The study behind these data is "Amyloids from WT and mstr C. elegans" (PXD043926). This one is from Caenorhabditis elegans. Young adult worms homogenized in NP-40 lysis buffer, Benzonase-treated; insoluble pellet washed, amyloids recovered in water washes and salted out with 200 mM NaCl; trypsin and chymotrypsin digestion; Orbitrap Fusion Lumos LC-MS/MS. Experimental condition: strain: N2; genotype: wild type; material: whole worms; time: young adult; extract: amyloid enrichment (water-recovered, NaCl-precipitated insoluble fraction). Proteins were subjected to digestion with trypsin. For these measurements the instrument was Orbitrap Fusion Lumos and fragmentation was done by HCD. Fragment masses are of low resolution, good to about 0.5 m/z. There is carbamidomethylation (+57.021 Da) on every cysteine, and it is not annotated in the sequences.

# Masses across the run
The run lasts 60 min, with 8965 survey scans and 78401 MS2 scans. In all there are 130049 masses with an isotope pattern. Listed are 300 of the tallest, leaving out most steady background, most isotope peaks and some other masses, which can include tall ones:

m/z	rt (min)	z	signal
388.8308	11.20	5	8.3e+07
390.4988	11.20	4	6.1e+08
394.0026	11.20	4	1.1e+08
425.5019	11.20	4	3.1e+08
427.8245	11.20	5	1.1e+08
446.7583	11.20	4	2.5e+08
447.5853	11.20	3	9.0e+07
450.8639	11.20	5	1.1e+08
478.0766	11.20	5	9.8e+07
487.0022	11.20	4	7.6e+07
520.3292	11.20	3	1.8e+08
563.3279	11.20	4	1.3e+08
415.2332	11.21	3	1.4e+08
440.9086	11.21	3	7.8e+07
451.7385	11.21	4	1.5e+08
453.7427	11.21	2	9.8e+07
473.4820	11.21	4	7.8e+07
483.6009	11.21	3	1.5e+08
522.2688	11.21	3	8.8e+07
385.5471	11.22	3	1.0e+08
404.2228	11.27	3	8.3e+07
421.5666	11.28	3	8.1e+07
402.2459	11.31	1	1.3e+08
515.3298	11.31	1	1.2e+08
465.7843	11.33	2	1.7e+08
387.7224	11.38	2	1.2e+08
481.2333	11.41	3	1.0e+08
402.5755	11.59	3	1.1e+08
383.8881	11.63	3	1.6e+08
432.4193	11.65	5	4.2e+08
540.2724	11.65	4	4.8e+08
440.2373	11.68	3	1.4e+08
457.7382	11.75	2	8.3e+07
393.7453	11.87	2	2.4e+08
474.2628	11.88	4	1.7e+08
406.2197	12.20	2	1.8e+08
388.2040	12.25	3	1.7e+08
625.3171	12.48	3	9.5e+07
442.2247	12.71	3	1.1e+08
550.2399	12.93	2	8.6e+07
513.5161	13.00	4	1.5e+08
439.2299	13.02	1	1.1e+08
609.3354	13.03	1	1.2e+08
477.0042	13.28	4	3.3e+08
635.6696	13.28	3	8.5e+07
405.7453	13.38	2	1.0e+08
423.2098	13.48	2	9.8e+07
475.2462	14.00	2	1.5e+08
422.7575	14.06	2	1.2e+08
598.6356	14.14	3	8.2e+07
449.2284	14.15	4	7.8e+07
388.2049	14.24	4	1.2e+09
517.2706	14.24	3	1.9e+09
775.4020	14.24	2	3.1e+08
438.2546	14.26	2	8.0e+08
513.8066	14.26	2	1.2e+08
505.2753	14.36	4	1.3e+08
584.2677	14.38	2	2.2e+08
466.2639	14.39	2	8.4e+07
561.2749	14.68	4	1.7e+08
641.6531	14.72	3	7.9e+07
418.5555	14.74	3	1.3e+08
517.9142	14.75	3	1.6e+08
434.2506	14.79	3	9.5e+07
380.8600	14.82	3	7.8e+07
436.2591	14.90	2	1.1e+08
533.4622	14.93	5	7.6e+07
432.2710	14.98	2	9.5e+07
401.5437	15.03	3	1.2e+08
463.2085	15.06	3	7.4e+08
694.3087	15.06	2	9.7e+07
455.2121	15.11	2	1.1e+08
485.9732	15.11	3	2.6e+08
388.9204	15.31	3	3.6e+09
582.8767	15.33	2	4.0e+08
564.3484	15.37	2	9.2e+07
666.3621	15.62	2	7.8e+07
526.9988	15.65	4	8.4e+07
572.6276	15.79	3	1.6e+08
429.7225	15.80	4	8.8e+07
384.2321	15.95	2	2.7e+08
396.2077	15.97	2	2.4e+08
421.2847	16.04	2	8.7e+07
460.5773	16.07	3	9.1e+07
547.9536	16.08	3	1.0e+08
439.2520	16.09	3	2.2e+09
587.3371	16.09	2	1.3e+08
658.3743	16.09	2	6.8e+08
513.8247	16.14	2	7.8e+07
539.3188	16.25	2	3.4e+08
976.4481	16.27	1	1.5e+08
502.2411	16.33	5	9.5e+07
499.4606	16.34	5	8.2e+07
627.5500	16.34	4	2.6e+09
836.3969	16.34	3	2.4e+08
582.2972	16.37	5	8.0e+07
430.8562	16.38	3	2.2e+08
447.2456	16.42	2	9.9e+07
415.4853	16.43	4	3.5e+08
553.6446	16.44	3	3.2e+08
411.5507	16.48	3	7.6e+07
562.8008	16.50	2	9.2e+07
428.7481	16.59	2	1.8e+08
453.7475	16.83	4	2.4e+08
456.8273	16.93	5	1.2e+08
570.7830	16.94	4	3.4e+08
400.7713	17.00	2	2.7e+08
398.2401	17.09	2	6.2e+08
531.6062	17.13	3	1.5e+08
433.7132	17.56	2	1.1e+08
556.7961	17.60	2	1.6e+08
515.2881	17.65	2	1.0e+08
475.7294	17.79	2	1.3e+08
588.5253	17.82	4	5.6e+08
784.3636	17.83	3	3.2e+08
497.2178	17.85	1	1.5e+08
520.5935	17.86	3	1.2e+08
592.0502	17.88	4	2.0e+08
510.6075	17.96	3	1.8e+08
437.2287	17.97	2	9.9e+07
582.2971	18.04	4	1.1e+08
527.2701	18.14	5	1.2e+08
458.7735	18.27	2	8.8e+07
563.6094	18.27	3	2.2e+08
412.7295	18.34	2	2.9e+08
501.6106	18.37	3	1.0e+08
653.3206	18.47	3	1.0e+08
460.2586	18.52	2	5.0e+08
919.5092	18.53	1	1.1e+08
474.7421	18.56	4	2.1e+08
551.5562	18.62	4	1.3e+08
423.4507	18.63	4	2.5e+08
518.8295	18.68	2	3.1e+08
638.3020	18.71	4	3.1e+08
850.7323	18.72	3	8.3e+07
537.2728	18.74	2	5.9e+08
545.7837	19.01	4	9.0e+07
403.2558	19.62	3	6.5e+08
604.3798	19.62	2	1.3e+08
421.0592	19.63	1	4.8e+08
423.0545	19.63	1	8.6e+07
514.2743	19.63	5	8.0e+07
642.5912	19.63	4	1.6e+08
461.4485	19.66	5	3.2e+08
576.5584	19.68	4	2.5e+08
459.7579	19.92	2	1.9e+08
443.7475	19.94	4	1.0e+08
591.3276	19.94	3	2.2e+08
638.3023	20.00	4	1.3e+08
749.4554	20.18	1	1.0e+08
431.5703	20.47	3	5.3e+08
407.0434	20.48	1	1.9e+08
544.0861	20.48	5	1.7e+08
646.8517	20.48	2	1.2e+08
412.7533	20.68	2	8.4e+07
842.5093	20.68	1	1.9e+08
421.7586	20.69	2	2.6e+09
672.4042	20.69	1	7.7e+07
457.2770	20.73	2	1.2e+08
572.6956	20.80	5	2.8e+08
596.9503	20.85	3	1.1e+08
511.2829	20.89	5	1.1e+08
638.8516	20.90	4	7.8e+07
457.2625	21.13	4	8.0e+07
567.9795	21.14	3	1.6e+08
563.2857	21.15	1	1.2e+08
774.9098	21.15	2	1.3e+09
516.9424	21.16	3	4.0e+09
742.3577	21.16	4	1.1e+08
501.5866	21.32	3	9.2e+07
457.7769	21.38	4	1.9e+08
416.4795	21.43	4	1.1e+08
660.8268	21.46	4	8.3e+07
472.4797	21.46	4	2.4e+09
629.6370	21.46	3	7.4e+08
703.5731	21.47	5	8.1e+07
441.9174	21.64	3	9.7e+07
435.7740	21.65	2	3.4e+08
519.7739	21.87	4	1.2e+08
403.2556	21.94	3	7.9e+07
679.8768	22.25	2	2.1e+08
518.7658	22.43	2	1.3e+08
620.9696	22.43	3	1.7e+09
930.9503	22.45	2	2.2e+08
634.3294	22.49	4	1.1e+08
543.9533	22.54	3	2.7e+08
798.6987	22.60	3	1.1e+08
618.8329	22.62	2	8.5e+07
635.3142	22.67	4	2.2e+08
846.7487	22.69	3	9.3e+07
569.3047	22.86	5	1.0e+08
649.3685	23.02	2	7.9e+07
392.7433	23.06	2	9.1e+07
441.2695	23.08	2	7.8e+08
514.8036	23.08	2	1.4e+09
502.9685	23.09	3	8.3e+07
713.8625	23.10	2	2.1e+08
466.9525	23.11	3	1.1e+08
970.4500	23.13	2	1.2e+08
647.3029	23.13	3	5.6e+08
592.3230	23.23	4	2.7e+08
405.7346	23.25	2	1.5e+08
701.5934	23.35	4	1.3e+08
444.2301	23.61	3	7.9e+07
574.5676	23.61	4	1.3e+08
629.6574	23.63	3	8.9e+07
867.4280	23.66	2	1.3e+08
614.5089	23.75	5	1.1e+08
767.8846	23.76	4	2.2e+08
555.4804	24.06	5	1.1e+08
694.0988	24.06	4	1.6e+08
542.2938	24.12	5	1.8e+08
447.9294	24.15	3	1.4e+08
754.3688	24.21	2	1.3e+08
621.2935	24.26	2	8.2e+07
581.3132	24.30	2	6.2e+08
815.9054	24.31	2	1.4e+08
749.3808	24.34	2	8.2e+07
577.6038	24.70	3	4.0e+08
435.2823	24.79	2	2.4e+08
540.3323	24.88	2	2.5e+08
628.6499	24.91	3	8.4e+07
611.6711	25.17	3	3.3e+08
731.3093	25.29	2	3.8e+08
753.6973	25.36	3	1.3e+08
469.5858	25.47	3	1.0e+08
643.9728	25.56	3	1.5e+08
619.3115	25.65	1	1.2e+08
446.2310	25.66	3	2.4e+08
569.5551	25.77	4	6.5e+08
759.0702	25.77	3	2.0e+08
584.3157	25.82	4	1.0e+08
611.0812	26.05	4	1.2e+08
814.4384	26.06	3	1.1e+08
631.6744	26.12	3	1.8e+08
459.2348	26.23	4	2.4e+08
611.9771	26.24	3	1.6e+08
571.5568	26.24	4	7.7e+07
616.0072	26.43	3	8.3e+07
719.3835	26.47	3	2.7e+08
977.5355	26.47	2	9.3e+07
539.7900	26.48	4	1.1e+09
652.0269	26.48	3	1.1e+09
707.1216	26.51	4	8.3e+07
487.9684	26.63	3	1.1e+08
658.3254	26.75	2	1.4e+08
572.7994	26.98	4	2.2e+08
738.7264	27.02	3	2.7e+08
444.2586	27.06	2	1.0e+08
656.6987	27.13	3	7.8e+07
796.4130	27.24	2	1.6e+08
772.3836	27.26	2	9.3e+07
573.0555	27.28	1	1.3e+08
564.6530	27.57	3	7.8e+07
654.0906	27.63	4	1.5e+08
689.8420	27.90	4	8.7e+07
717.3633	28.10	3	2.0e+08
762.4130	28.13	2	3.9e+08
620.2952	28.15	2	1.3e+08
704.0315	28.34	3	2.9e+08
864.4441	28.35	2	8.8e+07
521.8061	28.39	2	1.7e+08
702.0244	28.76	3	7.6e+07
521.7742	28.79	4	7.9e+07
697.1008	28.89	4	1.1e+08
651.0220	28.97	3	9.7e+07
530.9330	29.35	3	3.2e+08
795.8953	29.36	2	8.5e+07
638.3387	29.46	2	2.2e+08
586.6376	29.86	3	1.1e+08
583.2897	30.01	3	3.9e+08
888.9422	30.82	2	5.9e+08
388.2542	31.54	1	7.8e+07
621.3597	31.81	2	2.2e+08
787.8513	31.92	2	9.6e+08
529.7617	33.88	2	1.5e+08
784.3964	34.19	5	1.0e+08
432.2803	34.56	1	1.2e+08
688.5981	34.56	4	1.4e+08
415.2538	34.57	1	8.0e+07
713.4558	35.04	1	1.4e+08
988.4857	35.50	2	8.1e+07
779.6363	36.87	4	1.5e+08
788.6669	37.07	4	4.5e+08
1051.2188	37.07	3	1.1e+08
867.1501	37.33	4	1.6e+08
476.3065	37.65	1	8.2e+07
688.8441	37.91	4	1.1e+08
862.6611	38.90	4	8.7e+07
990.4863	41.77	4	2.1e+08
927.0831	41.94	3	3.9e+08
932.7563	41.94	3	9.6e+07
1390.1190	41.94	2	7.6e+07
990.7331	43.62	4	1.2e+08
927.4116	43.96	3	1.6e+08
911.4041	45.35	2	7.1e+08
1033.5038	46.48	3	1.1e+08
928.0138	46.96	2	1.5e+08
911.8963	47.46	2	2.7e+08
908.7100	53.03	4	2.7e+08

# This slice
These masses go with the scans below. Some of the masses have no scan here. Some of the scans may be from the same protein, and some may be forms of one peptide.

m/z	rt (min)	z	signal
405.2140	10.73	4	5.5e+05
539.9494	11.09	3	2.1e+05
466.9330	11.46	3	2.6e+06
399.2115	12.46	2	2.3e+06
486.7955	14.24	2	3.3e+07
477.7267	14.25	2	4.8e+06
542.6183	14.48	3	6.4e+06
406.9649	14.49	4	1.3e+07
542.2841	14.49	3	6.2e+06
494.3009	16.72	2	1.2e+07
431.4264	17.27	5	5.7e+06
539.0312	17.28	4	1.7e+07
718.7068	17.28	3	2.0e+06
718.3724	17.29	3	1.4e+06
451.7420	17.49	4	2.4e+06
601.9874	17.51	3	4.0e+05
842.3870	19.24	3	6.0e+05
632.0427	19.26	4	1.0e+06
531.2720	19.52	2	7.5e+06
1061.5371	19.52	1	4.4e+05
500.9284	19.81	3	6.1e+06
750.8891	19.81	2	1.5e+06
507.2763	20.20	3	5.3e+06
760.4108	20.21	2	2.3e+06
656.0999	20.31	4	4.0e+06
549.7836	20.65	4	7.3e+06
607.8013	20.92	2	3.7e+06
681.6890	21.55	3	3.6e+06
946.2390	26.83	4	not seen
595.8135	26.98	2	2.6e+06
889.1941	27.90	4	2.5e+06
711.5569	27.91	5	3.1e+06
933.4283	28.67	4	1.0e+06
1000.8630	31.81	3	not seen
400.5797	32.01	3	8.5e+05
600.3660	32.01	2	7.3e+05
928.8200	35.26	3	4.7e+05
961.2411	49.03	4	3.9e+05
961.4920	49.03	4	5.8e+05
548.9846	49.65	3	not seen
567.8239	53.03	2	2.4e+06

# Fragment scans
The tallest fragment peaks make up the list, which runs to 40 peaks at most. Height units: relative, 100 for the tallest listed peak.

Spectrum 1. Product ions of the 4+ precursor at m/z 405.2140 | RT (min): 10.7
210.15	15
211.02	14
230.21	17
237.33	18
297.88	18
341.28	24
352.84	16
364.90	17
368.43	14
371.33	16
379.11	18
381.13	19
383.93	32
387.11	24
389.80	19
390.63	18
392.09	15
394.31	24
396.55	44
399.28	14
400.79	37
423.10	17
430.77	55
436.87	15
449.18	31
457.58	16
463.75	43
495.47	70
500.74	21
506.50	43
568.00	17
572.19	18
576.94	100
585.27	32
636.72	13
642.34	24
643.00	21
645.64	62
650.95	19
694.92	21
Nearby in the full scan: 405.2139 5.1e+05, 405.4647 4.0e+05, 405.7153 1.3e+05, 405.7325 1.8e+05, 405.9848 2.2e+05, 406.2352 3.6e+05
Marked peaks:
- y4, 449.18
- y9²⁺, 495.47
- y10²⁺, 576.94
- y11²⁺, 645.64
- y11³⁺, 430.77
- y12²⁺, 694.92
- y13³⁺, 506.50
- b2, 230.21
- b7²⁺, 436.87
- b10²⁺, 585.27
- b11²⁺, 642.34
- p-H2O⁴⁺, 400.79
Putative peptide: TKVHYSRAPENSTK, strong
Protein: Large ribosomal subunit protein uL22 (rpl-17, Q9BL19)

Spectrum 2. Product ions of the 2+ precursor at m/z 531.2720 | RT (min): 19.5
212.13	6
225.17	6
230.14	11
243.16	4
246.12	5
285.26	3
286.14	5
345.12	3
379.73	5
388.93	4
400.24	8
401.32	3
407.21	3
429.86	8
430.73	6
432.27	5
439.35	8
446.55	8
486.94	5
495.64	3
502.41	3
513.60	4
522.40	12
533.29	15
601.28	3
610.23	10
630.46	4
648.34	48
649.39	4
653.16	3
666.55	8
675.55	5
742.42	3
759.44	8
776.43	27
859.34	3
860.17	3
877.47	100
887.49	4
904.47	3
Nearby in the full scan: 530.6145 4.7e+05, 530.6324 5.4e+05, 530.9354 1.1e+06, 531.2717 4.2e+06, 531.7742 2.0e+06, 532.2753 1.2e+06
Marked peaks:
- y2, 246.12
- y3, 432.27
- y4, 533.29
- y5, 648.34
- y6, 776.43
- y7, 877.47
- y7²⁺, 439.35
- b3, 286.14
- b8, 887.49
- y6-NH3, 759.44
- p-H2O²⁺, 522.40
- y5 isotope, 649.39
Putative peptide: AITQDTWAR, very strong
Protein: Cuticle collagen 19 (col-19, P18835)

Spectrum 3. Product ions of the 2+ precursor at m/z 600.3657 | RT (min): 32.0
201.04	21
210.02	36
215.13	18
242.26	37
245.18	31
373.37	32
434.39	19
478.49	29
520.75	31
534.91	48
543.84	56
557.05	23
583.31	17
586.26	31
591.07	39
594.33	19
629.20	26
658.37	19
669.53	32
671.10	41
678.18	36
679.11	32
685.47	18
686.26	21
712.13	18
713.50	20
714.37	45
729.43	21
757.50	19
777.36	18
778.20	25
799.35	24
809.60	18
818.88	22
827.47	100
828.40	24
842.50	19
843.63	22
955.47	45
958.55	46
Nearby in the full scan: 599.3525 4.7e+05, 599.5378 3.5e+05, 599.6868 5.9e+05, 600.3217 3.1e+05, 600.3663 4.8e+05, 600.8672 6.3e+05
Marked peaks:
- y2, 245.18
- y8, 958.55
- y9²⁺, 543.84
- b2, 242.26
- b7, 842.50
- b8, 955.47
- b8²⁺, 478.49
- b9²⁺ or y9-H2O²⁺, 534.91
- b6 or y6, 714.37
- p-H2O²⁺, 591.07
Putative peptide: IKEDVEKLLI, strong
Protein: Small nuclear ribonucleoprotein associated homolog 13 (snu-13, Q21568)

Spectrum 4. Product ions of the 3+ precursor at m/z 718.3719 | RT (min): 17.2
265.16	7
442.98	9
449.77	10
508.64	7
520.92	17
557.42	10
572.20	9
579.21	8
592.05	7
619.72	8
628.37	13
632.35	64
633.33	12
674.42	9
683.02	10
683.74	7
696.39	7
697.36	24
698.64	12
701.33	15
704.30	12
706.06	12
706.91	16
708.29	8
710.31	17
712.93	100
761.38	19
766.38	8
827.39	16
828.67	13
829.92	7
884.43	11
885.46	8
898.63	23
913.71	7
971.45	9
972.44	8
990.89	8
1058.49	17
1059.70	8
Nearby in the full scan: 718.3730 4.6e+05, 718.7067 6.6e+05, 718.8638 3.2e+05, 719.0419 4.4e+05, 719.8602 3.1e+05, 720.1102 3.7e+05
Marked peaks:
- y6, 632.35
- y7, 761.38
- y8²⁺, 449.77
- y10²⁺, 557.42
- b5²⁺, 265.16
- b9²⁺, 520.92
- a8, 884.43
- b6 or b11²⁺, 628.37
- y6 isotope, 633.33
Putative peptide: GSDLRVHFKNTHEAAMALR, strong
Protein: Large ribosomal subunit protein uL22 (rpl-17, Q9BL19)

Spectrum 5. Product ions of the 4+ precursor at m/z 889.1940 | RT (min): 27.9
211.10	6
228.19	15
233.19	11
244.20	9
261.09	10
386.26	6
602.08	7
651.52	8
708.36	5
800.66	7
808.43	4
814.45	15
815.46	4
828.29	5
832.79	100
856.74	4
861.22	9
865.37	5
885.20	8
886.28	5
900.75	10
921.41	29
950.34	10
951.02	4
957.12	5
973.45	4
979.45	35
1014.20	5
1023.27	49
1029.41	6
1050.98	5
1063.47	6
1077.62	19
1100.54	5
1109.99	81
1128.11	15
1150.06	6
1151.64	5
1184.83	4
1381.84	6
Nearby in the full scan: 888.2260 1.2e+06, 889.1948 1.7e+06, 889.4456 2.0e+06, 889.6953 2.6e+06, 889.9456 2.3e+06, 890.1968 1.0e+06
Marked peaks:
- y2, 244.20
- y4, 386.26
- y8, 814.45
- y10, 1029.41
- y15²⁺, 800.66
- y17²⁺, 900.75
- y18²⁺, 957.12
- y25³⁺, 921.41
- y26³⁺, 950.34
- y27³⁺, 979.45
- y28³⁺, 1023.27
- y29³⁺, 1077.62
- y30³⁺, 1109.99
- b2, 228.19
- b2-NH3, 211.10
- y8 isotope, 815.46
Putative peptide: INPYMSSPCHIEVILAEKEDVVSKPTDDAAPK, very strong
Protein: Large ribosomal subunit protein uL22 (rpl-17, Q9BL19)

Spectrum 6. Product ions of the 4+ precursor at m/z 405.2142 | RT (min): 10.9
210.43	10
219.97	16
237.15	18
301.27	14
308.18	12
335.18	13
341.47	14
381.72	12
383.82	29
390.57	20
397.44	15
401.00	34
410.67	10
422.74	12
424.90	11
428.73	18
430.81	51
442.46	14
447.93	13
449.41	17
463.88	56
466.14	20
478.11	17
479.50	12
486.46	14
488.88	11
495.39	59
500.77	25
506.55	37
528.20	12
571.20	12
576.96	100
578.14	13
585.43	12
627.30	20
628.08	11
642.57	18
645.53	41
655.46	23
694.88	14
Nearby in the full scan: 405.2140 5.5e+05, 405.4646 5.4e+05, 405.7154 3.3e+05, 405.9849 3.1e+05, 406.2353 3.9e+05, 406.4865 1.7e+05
Same precursor as scan 1 and at about the same time. The peaks in common include that scan's b10²⁺, b11²⁺, y9²⁺, y10²⁺, y11²⁺, y11³⁺, y12²⁺ and y13³⁺.
Marked peaks:
- y3, 335.18
- y9²⁺, 495.39
- y10²⁺, 576.96
- y11²⁺, 645.53
- y11³⁺, 430.81
- y12²⁺, 694.88
- y13³⁺, 506.55
- b4, 466.14
- b10²⁺, 585.43
- b11²⁺, 642.57
- a3, 301.27
- p-H2O⁴⁺, 401.00
Putative peptide: TKVHYSRAPENSTK, strong
Protein: Large ribosomal subunit protein uL22 (rpl-17, Q9BL19)

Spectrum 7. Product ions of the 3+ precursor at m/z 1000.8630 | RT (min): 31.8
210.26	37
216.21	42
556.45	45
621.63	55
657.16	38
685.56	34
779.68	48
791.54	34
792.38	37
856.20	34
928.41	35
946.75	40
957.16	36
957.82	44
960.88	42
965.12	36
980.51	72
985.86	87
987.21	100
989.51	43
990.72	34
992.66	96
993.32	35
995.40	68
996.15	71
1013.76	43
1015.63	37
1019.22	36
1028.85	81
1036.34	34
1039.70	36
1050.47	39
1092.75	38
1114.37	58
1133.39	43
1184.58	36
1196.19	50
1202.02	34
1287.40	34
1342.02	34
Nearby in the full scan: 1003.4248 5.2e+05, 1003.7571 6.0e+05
Marked peaks:
- y5, 556.45
- y12, 1184.58
- b2, 216.21
- b15²⁺, 792.38
Putative peptide: SKIVDILQSQGEITAMTGDGVNDAPALKK isolated at M+1, weak
Protein: Calcium-transporting ATPase (sca-1, G5EEK8), if the peptide is right

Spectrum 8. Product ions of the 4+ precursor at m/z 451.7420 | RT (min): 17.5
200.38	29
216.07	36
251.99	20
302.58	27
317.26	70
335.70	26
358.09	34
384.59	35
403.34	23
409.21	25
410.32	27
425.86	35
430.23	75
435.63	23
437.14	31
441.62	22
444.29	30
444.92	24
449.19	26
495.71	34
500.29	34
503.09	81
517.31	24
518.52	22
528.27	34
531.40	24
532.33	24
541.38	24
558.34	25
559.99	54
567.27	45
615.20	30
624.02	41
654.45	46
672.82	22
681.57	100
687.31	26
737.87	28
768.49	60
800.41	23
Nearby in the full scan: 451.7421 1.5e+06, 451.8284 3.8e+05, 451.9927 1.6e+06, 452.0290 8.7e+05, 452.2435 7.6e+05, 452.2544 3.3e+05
Marked peaks:
- y3, 317.26
- y4, 430.23
- y5, 567.27
- y6, 654.45
- y7, 768.49
- y8³⁺, 302.58
- y9²⁺, 503.09
- y11²⁺, 624.02
- y12²⁺, 681.57
- y13²⁺, 737.87
- b2, 216.07
- b5, 558.34
- b6, 687.31
- b7, 800.41
Putative peptide: SKNLDELVHNSHLAAR, very strong
Protein: SAM50-like protein gop-3 (gop-3, P46576)

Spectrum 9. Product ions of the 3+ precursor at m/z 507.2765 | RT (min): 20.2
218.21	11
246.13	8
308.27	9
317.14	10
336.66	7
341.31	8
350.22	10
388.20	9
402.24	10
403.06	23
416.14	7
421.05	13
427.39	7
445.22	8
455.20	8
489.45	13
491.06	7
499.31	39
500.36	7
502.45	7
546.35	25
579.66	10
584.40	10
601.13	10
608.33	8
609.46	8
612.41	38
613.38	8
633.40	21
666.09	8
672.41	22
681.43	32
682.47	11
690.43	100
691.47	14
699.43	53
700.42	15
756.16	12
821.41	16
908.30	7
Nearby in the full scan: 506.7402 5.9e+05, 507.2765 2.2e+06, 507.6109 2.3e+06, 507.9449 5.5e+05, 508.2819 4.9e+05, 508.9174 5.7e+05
Marked peaks:
- y2, 218.21
- y3, 317.14
- y4, 388.20
- y5, 489.45
- y6, 546.35
- y7, 633.40
- y8, 690.43
- y9, 821.41
- y10²⁺, 455.20
- b5, 499.31
- b6, 612.41
- b7, 699.43
- b7²⁺, 350.22
- y8-H2O, 672.41
- y8-H2O²⁺, 336.66
- y9-H2O²⁺, 402.24
- y11-H2O²⁺, 502.45
- b7-H2O, 681.43
- a6, 584.40
- b5 isotope, 500.36
- b6 isotope, 613.38
- b7-H2O isotope, 682.47
- y8 isotope, 691.47
- b7 isotope, 700.42
Putative peptide: KAEIGISMGSGTAVAK, very strong
Protein: Calcium-transporting ATPase (sca-1, G5EEK8)

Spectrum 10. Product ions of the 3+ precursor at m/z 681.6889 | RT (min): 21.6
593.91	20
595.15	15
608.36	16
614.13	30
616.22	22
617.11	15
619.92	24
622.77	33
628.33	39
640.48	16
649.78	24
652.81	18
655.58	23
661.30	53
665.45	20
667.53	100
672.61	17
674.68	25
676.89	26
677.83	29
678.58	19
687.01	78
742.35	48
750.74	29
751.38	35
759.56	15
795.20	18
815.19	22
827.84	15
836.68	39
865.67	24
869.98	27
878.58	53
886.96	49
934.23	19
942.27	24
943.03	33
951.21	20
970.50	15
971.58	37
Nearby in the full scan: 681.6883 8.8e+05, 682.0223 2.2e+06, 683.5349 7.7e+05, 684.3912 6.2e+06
Marked peaks:
- y6, 742.35
- y10²⁺, 593.91
- y11²⁺, 687.01
- y12²⁺, 751.38
- y13²⁺, 836.68
- y14²⁺, 886.96
- y15²⁺, 951.21
- y5-H2O, 667.53
- y8 or b8, 971.58
Putative peptide: AAQTK(carb)QWNTTQGRWPVK, strong
Protein: Large ribosomal subunit protein uL22 (rpl-17, Q9BL19)

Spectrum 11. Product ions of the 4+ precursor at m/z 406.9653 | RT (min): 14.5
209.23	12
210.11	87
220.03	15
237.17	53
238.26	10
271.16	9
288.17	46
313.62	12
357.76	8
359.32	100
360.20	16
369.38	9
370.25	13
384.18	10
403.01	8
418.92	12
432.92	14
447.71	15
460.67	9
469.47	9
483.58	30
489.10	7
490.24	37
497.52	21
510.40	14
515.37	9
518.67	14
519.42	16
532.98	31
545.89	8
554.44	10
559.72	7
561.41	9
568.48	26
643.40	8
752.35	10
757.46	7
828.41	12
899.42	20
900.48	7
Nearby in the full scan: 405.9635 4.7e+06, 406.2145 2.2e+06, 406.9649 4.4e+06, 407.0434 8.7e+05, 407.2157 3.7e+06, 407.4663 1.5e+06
Marked peaks:
- y2, 288.17
- y3, 359.32
- y4, 490.24
- y5, 561.41
- b2, 237.17
- b3, 384.18
- b5²⁺, 313.62
- b7²⁺, 432.92
- b8²⁺, 497.52
- b9²⁺, 532.98
- b10²⁺, 568.48
- y2-NH3, 271.16
- y3 isotope, 360.20
Putative peptide: VHFKNTHEAAMALR, very strong
Protein: Large ribosomal subunit protein uL22 (rpl-17, Q9BL19)

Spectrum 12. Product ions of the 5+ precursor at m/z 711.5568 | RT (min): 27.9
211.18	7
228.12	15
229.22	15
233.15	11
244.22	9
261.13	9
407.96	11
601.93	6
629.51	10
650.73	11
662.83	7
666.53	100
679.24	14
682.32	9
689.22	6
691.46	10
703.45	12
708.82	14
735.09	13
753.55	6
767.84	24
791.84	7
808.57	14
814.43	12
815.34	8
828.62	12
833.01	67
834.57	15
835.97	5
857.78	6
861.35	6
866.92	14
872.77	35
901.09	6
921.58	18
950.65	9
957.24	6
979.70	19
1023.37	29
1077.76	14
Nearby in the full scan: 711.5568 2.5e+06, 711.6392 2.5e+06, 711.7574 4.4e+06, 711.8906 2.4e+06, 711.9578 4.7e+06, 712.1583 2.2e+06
The same neutral mass as scan 5, in a different charge state and at about the same time. The peaks in common include that scan's b2, y2, y8 and y18²⁺.
Marked peaks:
- y2, 244.22
- y8, 814.43
- y8²⁺, 407.96
- y18²⁺, 957.24
- b2, 228.12
- b11²⁺, 650.73
- b2-NH3, 211.18
- y8 isotope, 815.34
Putative peptide: INPYMSSPCHIEVILAEKEDVVSKPTDDAAPK, strong
Protein: Large ribosomal subunit protein uL22 (rpl-17, Q9BL19)

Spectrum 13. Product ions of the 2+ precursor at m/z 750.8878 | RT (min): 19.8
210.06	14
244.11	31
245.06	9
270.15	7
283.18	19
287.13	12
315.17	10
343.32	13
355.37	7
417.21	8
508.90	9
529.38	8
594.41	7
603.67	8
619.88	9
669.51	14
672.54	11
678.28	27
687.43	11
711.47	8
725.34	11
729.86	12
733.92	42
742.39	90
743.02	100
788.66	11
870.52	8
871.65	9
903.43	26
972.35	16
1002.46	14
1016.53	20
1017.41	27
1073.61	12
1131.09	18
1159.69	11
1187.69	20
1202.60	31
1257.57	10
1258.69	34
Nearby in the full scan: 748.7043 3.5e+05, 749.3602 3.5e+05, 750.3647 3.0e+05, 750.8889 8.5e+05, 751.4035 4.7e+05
Marked peaks:
- y3, 343.32
- y4, 529.38
- y6, 742.39
- y7, 870.52
- b2, 315.17
- b8, 972.35
- y6-NH3, 725.34
- a2, 287.13
Putative peptide: QWNTTQGRWPVK, very strong
Protein: Large ribosomal subunit protein uL22 (rpl-17, Q9BL19)

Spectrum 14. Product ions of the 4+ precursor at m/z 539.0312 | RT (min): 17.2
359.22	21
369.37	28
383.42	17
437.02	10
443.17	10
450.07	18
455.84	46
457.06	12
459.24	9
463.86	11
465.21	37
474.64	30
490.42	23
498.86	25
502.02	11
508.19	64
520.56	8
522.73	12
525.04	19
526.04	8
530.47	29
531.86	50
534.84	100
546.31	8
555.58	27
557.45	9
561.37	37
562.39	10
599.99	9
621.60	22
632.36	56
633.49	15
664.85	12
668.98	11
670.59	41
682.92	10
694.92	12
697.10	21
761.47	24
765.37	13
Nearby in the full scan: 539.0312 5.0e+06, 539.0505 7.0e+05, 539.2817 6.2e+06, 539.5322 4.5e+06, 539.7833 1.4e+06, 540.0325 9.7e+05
The same neutral mass as scan 4, at another charge and at about the same time. Shared peaks include that scan's y6, y7 and y10²⁺.
Marked peaks:
- y3, 359.22
- y4, 490.42
- y5, 561.37
- y6, 632.36
- y7, 761.47
- y10²⁺, 557.45
- y11²⁺, 621.60
- y12²⁺, 694.92
- y17³⁺, 670.59
- b7, 765.37
- b7²⁺, 383.42
- b12²⁺, 697.10
- b12³⁺, 465.21
- b13³⁺, 508.19
- b14³⁺, 531.86
- p-H2O⁴⁺, 534.84
- y5 isotope, 562.39
- y6 isotope, 633.49
Putative peptide: GSDLRVHFKNTHEAAMALR, very strong
Protein: Large ribosomal subunit protein uL22 (rpl-17, Q9BL19)

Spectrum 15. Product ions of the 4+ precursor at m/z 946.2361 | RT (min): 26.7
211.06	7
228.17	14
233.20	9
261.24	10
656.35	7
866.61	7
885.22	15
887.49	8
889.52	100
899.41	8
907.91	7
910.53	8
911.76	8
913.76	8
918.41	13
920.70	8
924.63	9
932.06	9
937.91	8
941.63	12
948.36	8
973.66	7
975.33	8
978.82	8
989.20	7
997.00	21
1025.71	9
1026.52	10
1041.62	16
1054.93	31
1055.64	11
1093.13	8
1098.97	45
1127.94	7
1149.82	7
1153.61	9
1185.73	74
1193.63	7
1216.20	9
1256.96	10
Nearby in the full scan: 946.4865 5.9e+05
Marked peaks:
- y10, 1041.62
- y12, 1256.96
- y18²⁺, 978.82
- y27³⁺, 997.00
- y29³⁺, 1054.93
- y30³⁺, 1098.97
- y32³⁺, 1185.73
- b2, 228.17
- b2-NH3, 211.06
- b16²⁺ or y17²⁺, 913.76
- p-H2O⁴⁺, 941.63
Putative peptide: INPYMSSPCHIEVILAEKEDVVSKPTDDAAPKVK isolated at M+1, weak
Protein: Large ribosomal subunit protein uL22 (rpl-17, Q9BL19), if the peptide is right

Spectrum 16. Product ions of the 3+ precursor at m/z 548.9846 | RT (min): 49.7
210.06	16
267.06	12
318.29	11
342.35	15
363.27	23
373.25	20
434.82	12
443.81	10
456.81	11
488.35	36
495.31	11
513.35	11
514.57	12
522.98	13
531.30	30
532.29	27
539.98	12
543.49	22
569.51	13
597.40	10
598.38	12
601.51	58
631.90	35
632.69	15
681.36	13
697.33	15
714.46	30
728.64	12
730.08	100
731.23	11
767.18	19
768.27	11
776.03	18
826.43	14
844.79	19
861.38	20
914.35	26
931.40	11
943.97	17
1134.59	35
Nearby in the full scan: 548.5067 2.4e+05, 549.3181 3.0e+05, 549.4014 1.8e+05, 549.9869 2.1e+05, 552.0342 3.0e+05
Marked peaks:
- y3, 373.25
- y4, 488.35
- y5, 601.51
- y6, 714.46
- y7, 861.38
- y10, 1134.59
- y11²⁺, 631.90
- y12²⁺, 681.36
- y13²⁺, 730.08
- b5, 598.38
- b8, 931.40
- b9²⁺, 522.98
- y6-NH3, 697.33
Putative peptide: WPVKSADFLLDLLK, very strong
Protein: Large ribosomal subunit protein uL22 (rpl-17, Q9BL19)

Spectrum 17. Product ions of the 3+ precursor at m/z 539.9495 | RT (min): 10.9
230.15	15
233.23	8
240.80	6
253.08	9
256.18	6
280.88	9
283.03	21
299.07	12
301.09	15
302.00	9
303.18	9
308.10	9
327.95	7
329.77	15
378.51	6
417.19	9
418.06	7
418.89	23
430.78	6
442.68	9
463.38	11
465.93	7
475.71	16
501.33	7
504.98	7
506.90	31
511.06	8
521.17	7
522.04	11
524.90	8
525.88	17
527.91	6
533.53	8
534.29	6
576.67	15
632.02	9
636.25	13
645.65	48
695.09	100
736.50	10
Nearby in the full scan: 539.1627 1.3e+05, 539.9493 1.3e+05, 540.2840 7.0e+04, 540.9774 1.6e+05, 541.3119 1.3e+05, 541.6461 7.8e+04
The same neutral mass as scan 1, at another charge and at about the same time. Recurring here: that scan's b2, y11²⁺, y11³⁺ and y12²⁺.
Marked peaks:
- y11²⁺, 645.65
- y11³⁺, 430.78
- y12²⁺, 695.09
- b2, 230.15
- b13²⁺, 736.50
- b8-H2O²⁺, 463.38
Putative peptide: TKVHYSRAPENSTK, weak
Protein: Large ribosomal subunit protein uL22 (rpl-17, Q9BL19), if the peptide is right

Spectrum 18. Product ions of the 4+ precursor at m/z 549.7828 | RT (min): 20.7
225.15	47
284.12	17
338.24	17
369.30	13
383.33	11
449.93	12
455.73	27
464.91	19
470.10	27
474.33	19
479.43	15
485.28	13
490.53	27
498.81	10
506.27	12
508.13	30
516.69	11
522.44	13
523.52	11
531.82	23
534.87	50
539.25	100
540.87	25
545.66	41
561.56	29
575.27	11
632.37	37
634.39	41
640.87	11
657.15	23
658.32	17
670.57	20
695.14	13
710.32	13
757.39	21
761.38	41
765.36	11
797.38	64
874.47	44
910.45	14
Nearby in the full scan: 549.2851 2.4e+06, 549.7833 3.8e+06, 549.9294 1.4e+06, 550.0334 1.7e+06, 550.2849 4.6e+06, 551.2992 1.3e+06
Marked peaks:
- y4, 490.53
- y5, 561.56
- y6, 632.37
- y7, 761.38
- y8²⁺, 449.93
- b7, 765.36
- b7²⁺, 383.33
- p-H2O⁴⁺, 545.66
Putative peptide: GSDLRVHFK(carb)NTHEAAMALR, very weak
Protein: Large ribosomal subunit protein uL22 (rpl-17, Q9BL19), if the peptide is right

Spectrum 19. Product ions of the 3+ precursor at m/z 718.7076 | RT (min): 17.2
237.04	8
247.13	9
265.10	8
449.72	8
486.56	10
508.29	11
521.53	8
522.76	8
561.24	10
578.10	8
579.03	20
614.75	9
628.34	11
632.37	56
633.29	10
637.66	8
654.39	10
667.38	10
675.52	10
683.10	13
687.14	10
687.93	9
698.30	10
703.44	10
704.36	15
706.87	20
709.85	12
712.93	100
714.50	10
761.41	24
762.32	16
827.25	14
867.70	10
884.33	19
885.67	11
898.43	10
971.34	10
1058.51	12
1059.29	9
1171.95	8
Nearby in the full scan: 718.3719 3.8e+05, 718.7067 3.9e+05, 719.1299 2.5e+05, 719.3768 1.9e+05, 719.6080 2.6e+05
Marked peaks:
- y5, 561.24
- y6, 632.37
- y7, 761.41
- y8, 898.43
- y8²⁺, 449.72
- b5²⁺, 265.10
- b10²⁺, 578.10
- b6 or b11²⁺, 628.34
- y6 isotope, 633.29
Putative peptide: GSDLRVHFKNTHEAAMALR isolated at M+1, strong
Protein: Large ribosomal subunit protein uL22 (rpl-17, Q9BL19)

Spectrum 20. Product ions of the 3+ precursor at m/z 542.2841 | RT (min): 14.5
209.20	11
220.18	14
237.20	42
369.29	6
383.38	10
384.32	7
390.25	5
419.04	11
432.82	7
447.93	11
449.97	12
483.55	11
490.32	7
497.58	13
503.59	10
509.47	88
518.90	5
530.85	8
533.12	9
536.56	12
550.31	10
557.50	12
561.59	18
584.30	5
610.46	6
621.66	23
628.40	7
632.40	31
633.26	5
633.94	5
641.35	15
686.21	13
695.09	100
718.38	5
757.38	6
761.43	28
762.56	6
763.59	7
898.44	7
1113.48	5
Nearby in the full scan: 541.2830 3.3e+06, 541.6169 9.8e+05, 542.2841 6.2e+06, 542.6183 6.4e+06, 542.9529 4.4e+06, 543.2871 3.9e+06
Same neutral mass as scan 11, at another charge and at about the same time. Recurring here: that scan's b2, b7²⁺, b8²⁺, b9²⁺ and y4.
Marked peaks:
- y4, 490.32
- y6, 632.40
- y7, 761.43
- y8, 898.44
- y8²⁺, 449.97
- y10, 1113.48
- y10²⁺, 557.50
- y11²⁺, 621.66
- y12²⁺, 695.09
- y13²⁺, 763.59
- y13³⁺, 509.47
- b2, 237.20
- b7²⁺, 432.82
- b8²⁺, 497.58
- b9²⁺, 533.12
- b11²⁺, 633.94
- b2-NH3, 220.18
- a2, 209.20
- p-H2O³⁺, 536.56
- y6 isotope, 633.26
- y7 isotope, 762.56
Putative peptide: VHFKNTHEAAMALR, very strong
Protein: Large ribosomal subunit protein uL22 (rpl-17, Q9BL19)

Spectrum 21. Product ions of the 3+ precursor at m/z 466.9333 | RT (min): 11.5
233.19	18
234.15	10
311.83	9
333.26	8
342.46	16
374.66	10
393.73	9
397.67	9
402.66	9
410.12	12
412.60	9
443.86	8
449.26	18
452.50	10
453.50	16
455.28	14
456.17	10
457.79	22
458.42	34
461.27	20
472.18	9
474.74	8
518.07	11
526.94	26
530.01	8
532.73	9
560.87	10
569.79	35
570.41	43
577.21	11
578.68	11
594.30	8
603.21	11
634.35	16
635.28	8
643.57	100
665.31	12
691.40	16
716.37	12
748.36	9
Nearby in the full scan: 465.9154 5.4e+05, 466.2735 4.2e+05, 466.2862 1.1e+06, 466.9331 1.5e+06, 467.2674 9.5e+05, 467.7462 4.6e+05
Marked peaks:
- y6²⁺, 342.46
- y10²⁺, 569.79
- y11²⁺, 643.57
- b6, 716.37
- a2, 233.19
- p-H2O³⁺, 461.27
Putative peptide: LFARVEPSHKSK, moderate
Protein: Calcium-transporting ATPase (sca-1, G5EEK8), if the peptide is right

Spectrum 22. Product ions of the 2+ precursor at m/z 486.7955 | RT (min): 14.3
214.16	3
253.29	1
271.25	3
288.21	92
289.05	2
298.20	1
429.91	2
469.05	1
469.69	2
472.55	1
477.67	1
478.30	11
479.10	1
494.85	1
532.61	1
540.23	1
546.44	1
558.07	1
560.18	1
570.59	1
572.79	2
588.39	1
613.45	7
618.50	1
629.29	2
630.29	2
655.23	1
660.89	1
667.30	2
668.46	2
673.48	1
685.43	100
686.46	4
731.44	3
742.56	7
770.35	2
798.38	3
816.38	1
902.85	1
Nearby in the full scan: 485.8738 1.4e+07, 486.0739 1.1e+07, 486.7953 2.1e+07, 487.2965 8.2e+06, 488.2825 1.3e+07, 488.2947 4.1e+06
Marked peaks:
- y6, 685.43
- b8, 798.38
- y2-NH3, 271.25
- y2 or b3, 288.21
- y6 isotope, 686.46
Putative peptide: SVTPKATLR, weak
Protein: TATA box-binding protein-like 1 (tlf-1, B2D6P4), if the peptide is right

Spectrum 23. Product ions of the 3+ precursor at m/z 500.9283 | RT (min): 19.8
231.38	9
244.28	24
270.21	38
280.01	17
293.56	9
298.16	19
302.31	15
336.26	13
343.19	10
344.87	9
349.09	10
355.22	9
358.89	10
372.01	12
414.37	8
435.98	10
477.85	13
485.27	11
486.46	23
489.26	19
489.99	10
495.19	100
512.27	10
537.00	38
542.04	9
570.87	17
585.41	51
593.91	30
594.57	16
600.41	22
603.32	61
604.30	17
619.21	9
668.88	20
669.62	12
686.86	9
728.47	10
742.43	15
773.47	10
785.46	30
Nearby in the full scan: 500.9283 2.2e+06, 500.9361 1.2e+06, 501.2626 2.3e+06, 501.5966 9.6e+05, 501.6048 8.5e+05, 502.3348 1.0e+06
Compared with scan 10, the neutral mass is about 542.28 Da lighter. Shared peaks include scan 10's y6, y10²⁺ and y11²⁺.
Marked peaks:
- y3, 343.19
- y6, 742.43
- y6²⁺, 372.01
- y7²⁺, 435.98
- y8²⁺, 486.46
- y9²⁺, 537.00
- y10²⁺, 593.91
- y11²⁺, 686.86
- b2-NH3, 298.16
- a5, 603.32
- b4-H2O or y4-NH3, 512.27
- p-H2O³⁺, 495.19
Putative peptide: QWNTTQGRWPVK, very strong
Protein: Large ribosomal subunit protein uL22 (rpl-17, Q9BL19)

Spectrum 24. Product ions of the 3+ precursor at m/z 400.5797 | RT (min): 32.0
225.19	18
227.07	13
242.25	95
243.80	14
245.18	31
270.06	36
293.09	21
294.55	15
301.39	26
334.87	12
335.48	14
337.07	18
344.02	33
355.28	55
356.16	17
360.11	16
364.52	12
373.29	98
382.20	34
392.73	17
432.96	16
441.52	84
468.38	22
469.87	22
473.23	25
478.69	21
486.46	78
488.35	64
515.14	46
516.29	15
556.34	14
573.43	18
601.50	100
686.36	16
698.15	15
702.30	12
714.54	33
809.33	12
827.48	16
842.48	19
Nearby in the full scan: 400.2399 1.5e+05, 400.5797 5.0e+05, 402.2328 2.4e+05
Same neutral mass as scan 3, at another charge and at about the same time. Recurring here: scan 3's b2, b7 and y2.
Marked peaks:
- y2, 245.18
- y4, 486.46
- y6, 714.54
- b2, 242.25
- b5²⁺, 293.09
- b7, 842.48
- b2-NH3, 225.19
- b4²⁺ or y4²⁺, 243.80
- y4-H2O or b4-H2O, 468.38
Putative peptide: IKEDVEKLLI, moderate
Protein: Small nuclear ribonucleoprotein associated homolog 13 (snu-13, Q21568), if the peptide is right

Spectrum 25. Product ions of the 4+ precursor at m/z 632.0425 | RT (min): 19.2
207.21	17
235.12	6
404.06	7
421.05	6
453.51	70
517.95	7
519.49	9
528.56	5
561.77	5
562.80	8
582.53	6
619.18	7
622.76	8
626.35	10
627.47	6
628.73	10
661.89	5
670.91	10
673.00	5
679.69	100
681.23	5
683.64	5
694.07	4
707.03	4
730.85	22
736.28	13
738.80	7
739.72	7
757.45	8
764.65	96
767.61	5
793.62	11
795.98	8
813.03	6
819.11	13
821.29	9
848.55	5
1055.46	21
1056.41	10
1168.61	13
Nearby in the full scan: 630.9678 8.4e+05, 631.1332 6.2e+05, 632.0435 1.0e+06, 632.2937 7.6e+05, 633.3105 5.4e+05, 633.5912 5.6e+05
Marked peaks:
- y8²⁺, 517.95
- y9²⁺, 582.53
- y10³⁺, 421.05
- y11²⁺, 679.69
- y11³⁺, 453.51
- y12²⁺, 736.28
- y13²⁺, 793.62
- y18³⁺, 730.85
- y19³⁺, 764.65
- y20³⁺, 819.11
- b2, 235.12
- b9, 1055.46
- b10, 1168.61
- b12-H2O²⁺, 673.00
- a2, 207.21
- b9 isotope, 1056.41
Putative peptide: AYTGREFDDLPPEQQSEACRR, very strong
Protein: Calcium-transporting ATPase (sca-1, G5EEK8)

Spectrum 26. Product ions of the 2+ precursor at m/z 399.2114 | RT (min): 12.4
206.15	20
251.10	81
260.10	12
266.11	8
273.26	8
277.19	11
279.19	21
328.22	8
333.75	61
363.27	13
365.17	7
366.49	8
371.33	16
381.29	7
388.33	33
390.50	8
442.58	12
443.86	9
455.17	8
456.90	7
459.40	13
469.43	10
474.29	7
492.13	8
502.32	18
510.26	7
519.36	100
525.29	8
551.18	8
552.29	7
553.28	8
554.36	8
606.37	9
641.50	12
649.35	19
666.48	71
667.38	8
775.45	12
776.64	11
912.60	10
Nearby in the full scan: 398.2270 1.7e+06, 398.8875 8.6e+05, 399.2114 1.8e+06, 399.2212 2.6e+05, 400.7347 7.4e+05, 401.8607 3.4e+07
Marked peaks: none
Putative peptide: no confident match

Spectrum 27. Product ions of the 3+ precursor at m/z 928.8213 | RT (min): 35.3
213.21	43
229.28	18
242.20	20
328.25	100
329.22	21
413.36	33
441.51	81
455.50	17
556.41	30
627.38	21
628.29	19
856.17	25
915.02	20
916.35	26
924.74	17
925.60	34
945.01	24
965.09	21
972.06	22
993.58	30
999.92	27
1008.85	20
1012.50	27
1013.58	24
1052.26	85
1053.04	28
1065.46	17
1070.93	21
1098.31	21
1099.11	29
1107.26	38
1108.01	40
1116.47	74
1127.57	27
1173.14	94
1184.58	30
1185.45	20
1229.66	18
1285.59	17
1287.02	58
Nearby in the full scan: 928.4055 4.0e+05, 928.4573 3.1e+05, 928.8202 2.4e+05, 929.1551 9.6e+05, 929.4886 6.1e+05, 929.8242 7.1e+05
Marked peaks:
- y5, 556.41
- y6, 627.38
- y10, 1012.50
- y11, 1127.57
- y12, 1184.58
- y13, 1285.59
- y18²⁺, 916.35
- y20²⁺, 1008.85
- y21²⁺, 1052.26
- y22²⁺, 1116.47
- y25²⁺, 1287.02
- b2, 213.21
- b3, 328.25
- b19²⁺, 965.09
- b10-H2O, 1065.46
- y20-NH3²⁺ or y20-H2O²⁺, 999.92
- y12 isotope, 1185.45
Putative peptide: IVDILQSQGEITAMTGDGVNDAPALKK, very strong
Protein: Calcium-transporting ATPase (sca-1, G5EEK8)

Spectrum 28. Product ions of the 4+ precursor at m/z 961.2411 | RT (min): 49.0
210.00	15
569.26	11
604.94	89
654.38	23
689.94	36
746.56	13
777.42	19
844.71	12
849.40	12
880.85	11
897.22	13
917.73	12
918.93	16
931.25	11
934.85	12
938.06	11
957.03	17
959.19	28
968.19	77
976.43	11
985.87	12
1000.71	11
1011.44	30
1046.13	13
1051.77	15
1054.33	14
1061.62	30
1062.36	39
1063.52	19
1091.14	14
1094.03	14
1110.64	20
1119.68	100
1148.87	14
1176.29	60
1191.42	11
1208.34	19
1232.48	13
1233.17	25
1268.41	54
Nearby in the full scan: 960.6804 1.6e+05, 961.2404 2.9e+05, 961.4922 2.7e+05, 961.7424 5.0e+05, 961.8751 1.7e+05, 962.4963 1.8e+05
Marked peaks:
- y17²⁺, 968.19
- y18²⁺, 1011.44
- y19²⁺, 1062.36
- y20²⁺, 1119.68
- y21²⁺, 1176.29
- y23²⁺, 1268.41
- b7, 777.42
- b10²⁺, 569.26
- b11, 1208.34
- b11²⁺, 604.94
- b12²⁺, 654.38
- b13²⁺, 689.94
- b14²⁺, 746.56
- y17-H2O²⁺, 959.19
- y20-H2O²⁺, 1110.64
- p-H2O⁴⁺, 957.03
Putative peptide: HLQEVGLMDNAVALIDTSPSSNEGYVVNFLVREPK, strong
Protein: SAM50-like protein gop-3 (gop-3, P46576)

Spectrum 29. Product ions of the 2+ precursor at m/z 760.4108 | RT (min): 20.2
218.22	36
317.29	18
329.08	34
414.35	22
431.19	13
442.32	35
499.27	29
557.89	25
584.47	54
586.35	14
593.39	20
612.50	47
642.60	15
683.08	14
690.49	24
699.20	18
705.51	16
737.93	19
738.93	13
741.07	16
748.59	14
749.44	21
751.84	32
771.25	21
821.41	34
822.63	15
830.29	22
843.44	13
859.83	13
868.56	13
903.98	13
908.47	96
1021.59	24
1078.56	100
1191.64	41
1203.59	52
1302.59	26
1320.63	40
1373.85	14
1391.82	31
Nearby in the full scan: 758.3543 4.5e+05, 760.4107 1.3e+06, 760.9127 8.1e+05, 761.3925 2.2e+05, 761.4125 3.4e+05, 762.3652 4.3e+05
The same neutral mass as scan 9, at another charge and at about the same time. Recurring here: that scan's b5, b6, b7, y2, y3, y8 and y9.
Marked peaks:
- y2, 218.22
- y3, 317.29
- y8, 690.49
- y9, 821.41
- y10, 908.47
- y11, 1021.59
- y12, 1078.56
- y13, 1191.64
- y14, 1320.63
- y15, 1391.82
- b3, 329.08
- b4, 442.32
- b5, 499.27
- b6, 612.50
- b7, 699.20
- b8, 830.29
- b13, 1203.59
- b14, 1302.59
- b15, 1373.85
- a4, 414.35
- a6, 584.47
- p-H2O²⁺, 751.84
Putative peptide: KAEIGISMGSGTAVAK, very strong
Protein: Calcium-transporting ATPase (sca-1, G5EEK8)

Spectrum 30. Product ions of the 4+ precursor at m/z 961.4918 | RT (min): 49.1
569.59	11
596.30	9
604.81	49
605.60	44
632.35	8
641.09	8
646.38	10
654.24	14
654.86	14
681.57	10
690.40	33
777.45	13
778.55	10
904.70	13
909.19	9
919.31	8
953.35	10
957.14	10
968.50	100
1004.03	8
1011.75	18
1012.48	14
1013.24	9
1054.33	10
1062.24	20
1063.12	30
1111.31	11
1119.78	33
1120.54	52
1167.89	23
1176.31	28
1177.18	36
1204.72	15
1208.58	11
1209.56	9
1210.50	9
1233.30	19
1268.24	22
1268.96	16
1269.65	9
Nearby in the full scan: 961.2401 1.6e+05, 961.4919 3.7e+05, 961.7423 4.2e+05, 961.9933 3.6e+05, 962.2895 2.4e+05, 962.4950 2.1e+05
Marked peaks:
- y18²⁺, 1011.75
- y19²⁺, 1062.24
- y20²⁺, 1119.78
- y21²⁺, 1176.31
- y23²⁺, 1268.24
- b7, 777.45
- b10²⁺, 569.59
- b11, 1208.58
- b11²⁺, 604.81
- b12²⁺, 654.24
- b6-H2O, 646.38
- b10-NH3, 1120.54
- b11 isotope, 1209.56
Putative peptide: HLQEVGLMDNAVALIDTSPSSNEGYVVNFLVREPK isolated at M+1, moderate; HLQEVGLMDNAVALIDTSPSSNEGYVVN(deam)FLVREPK, very weak
The 1 Da shift has two readings: isotope or deamidation.
Protein: SAM50-like protein gop-3 (gop-3, P46576)

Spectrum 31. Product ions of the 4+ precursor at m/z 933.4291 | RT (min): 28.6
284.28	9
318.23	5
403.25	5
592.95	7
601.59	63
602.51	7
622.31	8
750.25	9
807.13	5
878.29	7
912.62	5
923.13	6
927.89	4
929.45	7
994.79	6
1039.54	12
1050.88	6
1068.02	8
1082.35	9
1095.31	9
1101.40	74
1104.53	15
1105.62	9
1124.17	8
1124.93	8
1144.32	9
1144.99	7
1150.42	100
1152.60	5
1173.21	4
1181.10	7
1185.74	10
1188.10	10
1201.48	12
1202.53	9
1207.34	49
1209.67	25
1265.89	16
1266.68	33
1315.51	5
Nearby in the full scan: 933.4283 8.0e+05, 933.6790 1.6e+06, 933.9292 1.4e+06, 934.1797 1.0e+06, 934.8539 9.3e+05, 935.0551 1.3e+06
Marked peaks:
- y5, 622.31
- y6, 750.25
- y9, 1104.53
- y10, 1201.48
- y10²⁺, 601.59
- y18²⁺, 1068.02
- b3, 284.28
- b23²⁺, 1265.89
- y2-NH3, 318.23
- a4, 403.25
- y9 isotope, 1105.62
- y10 isotope, 1202.53
Putative peptide: IGLFGENEDTTGKAYTGREFDDLPPEQQSEACR, strong
Protein: Calcium-transporting ATPase (sca-1, G5EEK8)

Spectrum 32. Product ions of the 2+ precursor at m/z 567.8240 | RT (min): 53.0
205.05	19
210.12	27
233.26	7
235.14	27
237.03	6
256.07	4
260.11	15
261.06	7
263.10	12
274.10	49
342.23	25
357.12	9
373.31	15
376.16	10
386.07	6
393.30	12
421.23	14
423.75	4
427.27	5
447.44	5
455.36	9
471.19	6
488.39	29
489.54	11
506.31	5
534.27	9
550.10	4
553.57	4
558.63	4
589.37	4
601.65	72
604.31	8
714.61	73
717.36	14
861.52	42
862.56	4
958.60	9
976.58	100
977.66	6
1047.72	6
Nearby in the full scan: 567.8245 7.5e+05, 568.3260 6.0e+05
Against scan 16, this peptide measures about 510.30 Da lighter. Shared peaks include that scan's y3, y4, y5, y6 and y7. Shifted by that mass: scan 16's b8 to 421.23 (b4 here).
Marked peaks:
- y2, 260.11
- y3, 373.31
- y4, 488.39
- y5, 601.65
- y6, 714.61
- y7, 861.52
- y8, 976.58
- y9, 1047.72
- b3, 274.10
- b4, 421.23
- b5, 534.27
- y8-H2O, 958.60
- b3-H2O, 256.07
- a4, 393.30
- a5, 506.31
- y4 isotope, 489.54
- y7 isotope, 862.56
- y8 isotope, 977.66
Putative peptide: SADFLLDLLK, very strong
Protein: Large ribosomal subunit protein uL22 (rpl-17, Q9BL19)

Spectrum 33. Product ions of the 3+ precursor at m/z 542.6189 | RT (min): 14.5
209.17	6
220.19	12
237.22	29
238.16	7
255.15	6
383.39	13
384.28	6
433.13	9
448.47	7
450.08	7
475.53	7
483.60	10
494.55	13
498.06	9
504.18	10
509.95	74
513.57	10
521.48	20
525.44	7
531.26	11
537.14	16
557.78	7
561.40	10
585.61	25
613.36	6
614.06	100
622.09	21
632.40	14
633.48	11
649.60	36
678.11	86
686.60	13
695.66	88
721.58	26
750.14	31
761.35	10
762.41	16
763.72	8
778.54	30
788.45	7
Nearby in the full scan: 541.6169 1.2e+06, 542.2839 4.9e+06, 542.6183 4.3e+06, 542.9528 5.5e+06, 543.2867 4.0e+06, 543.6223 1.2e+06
Marked peaks:
- y5, 561.40
- y6, 632.40
- y7, 761.35
- y8²⁺, 450.08
- y13²⁺, 763.72
- b2, 237.22
- b7²⁺, 433.13
- a2, 209.17
Putative peptide: VHFKNTHEAAMALR isolated at M+1, strong; VHFKN(deam)THEAAMALR, very weak
The 1 Da shift has two readings: isotope or deamidation.
Protein: Large ribosomal subunit protein uL22 (rpl-17, Q9BL19)

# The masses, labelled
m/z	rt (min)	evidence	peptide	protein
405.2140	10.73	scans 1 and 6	TKVHYSRAPENSTK	rpl-17
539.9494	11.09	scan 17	TKVHYSRAPENSTK (uncertain)	rpl-17, if the peptide is right
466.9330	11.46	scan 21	LFARVEPSHKSK (uncertain)	sca-1, if the peptide is right
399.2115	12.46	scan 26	not assigned	-
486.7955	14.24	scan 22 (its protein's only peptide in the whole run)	SVTPKATLR (only a guess)	tlf-1, if the peptide is right (rests on one peptide)
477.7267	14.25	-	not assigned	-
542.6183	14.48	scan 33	VHFKNTHEAAMALR isolated at M+1	rpl-17
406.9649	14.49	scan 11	VHFKNTHEAAMALR	rpl-17
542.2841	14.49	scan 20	VHFKNTHEAAMALR	rpl-17
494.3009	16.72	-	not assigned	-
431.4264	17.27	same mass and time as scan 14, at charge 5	GSDLRVHFKNTHEAAMALR	rpl-17
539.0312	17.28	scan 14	GSDLRVHFKNTHEAAMALR	rpl-17
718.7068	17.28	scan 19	GSDLRVHFKNTHEAAMALR isolated at M+1	rpl-17
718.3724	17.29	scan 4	GSDLRVHFKNTHEAAMALR	rpl-17
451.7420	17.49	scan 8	SKNLDELVHNSHLAAR	gop-3
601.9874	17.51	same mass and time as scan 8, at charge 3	SKNLDELVHNSHLAAR	gop-3
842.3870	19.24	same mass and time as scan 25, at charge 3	AYTGREFDDLPPEQQSEACRR	sca-1
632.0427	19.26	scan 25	AYTGREFDDLPPEQQSEACRR	sca-1
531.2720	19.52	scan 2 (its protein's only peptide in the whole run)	AITQDTWAR	col-19 (rests on one peptide)
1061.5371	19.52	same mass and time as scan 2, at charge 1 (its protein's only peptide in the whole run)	AITQDTWAR	col-19 (rests on one peptide)
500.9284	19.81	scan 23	QWNTTQGRWPVK	rpl-17
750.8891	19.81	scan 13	QWNTTQGRWPVK	rpl-17
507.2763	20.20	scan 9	KAEIGISMGSGTAVAK	sca-1
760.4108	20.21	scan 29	KAEIGISMGSGTAVAK	sca-1
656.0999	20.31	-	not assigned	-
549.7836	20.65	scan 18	GSDLRVHFK(carb)NTHEAAMALR (only a guess)	rpl-17, if the peptide is right
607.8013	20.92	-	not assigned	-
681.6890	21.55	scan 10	AAQTK(carb)QWNTTQGRWPVK	rpl-17
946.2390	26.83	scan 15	INPYMSSPCHIEVILAEKEDVVSKPTDDAAPKVK isolated at M+1 (uncertain)	rpl-17, if the peptide is right
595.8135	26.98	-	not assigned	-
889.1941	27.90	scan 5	INPYMSSPCHIEVILAEKEDVVSKPTDDAAPK	rpl-17
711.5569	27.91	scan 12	INPYMSSPCHIEVILAEKEDVVSKPTDDAAPK	rpl-17
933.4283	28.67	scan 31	IGLFGENEDTTGKAYTGREFDDLPPEQQSEACR	sca-1
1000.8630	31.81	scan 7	SKIVDILQSQGEITAMTGDGVNDAPALKK isolated at M+1 (only a guess)	sca-1, if the peptide is right
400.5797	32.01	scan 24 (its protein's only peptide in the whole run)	IKEDVEKLLI (uncertain)	snu-13, if the peptide is right (rests on one peptide)
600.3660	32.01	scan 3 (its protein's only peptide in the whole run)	IKEDVEKLLI	snu-13 (rests on one peptide)
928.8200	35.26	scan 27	IVDILQSQGEITAMTGDGVNDAPALKK	sca-1
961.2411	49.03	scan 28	HLQEVGLMDNAVALIDTSPSSNEGYVVNFLVREPK	gop-3
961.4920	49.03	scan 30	HLQEVGLMDNAVALIDTSPSSNEGYVVNFLVREPK isolated at M+1 (uncertain)	gop-3
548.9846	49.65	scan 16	WPVKSADFLLDLLK	rpl-17
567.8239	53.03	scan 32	SADFLLDLLK	rpl-17

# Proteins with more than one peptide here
- Scans 1, 4, 5, 6, 10, 11, 12, 13, 14, 16, 19, 20, 23, 32 and 33: 8 peptides of Large ribosomal subunit protein uL22 (rpl-17, Q9BL19). These scans cover residues 2-15, 21-39, 72-98 and 138-169 of its 187 residues. Scans 15, 17 and 18 may belong here too.
- Scans 8, 28 and 30: 2 peptides of SAM50-like protein gop-3 (gop-3, P46576). These scans cover residues 49-99 of its 434 residues.
- Scans 9, 25, 27, 29 and 31: 4 peptides of Calcium-transporting ATPase (sca-1, G5EEK8). These scans cover residues 640-673 and 688-729 of its 1059 residues. Scans 7 and 21 may belong here too.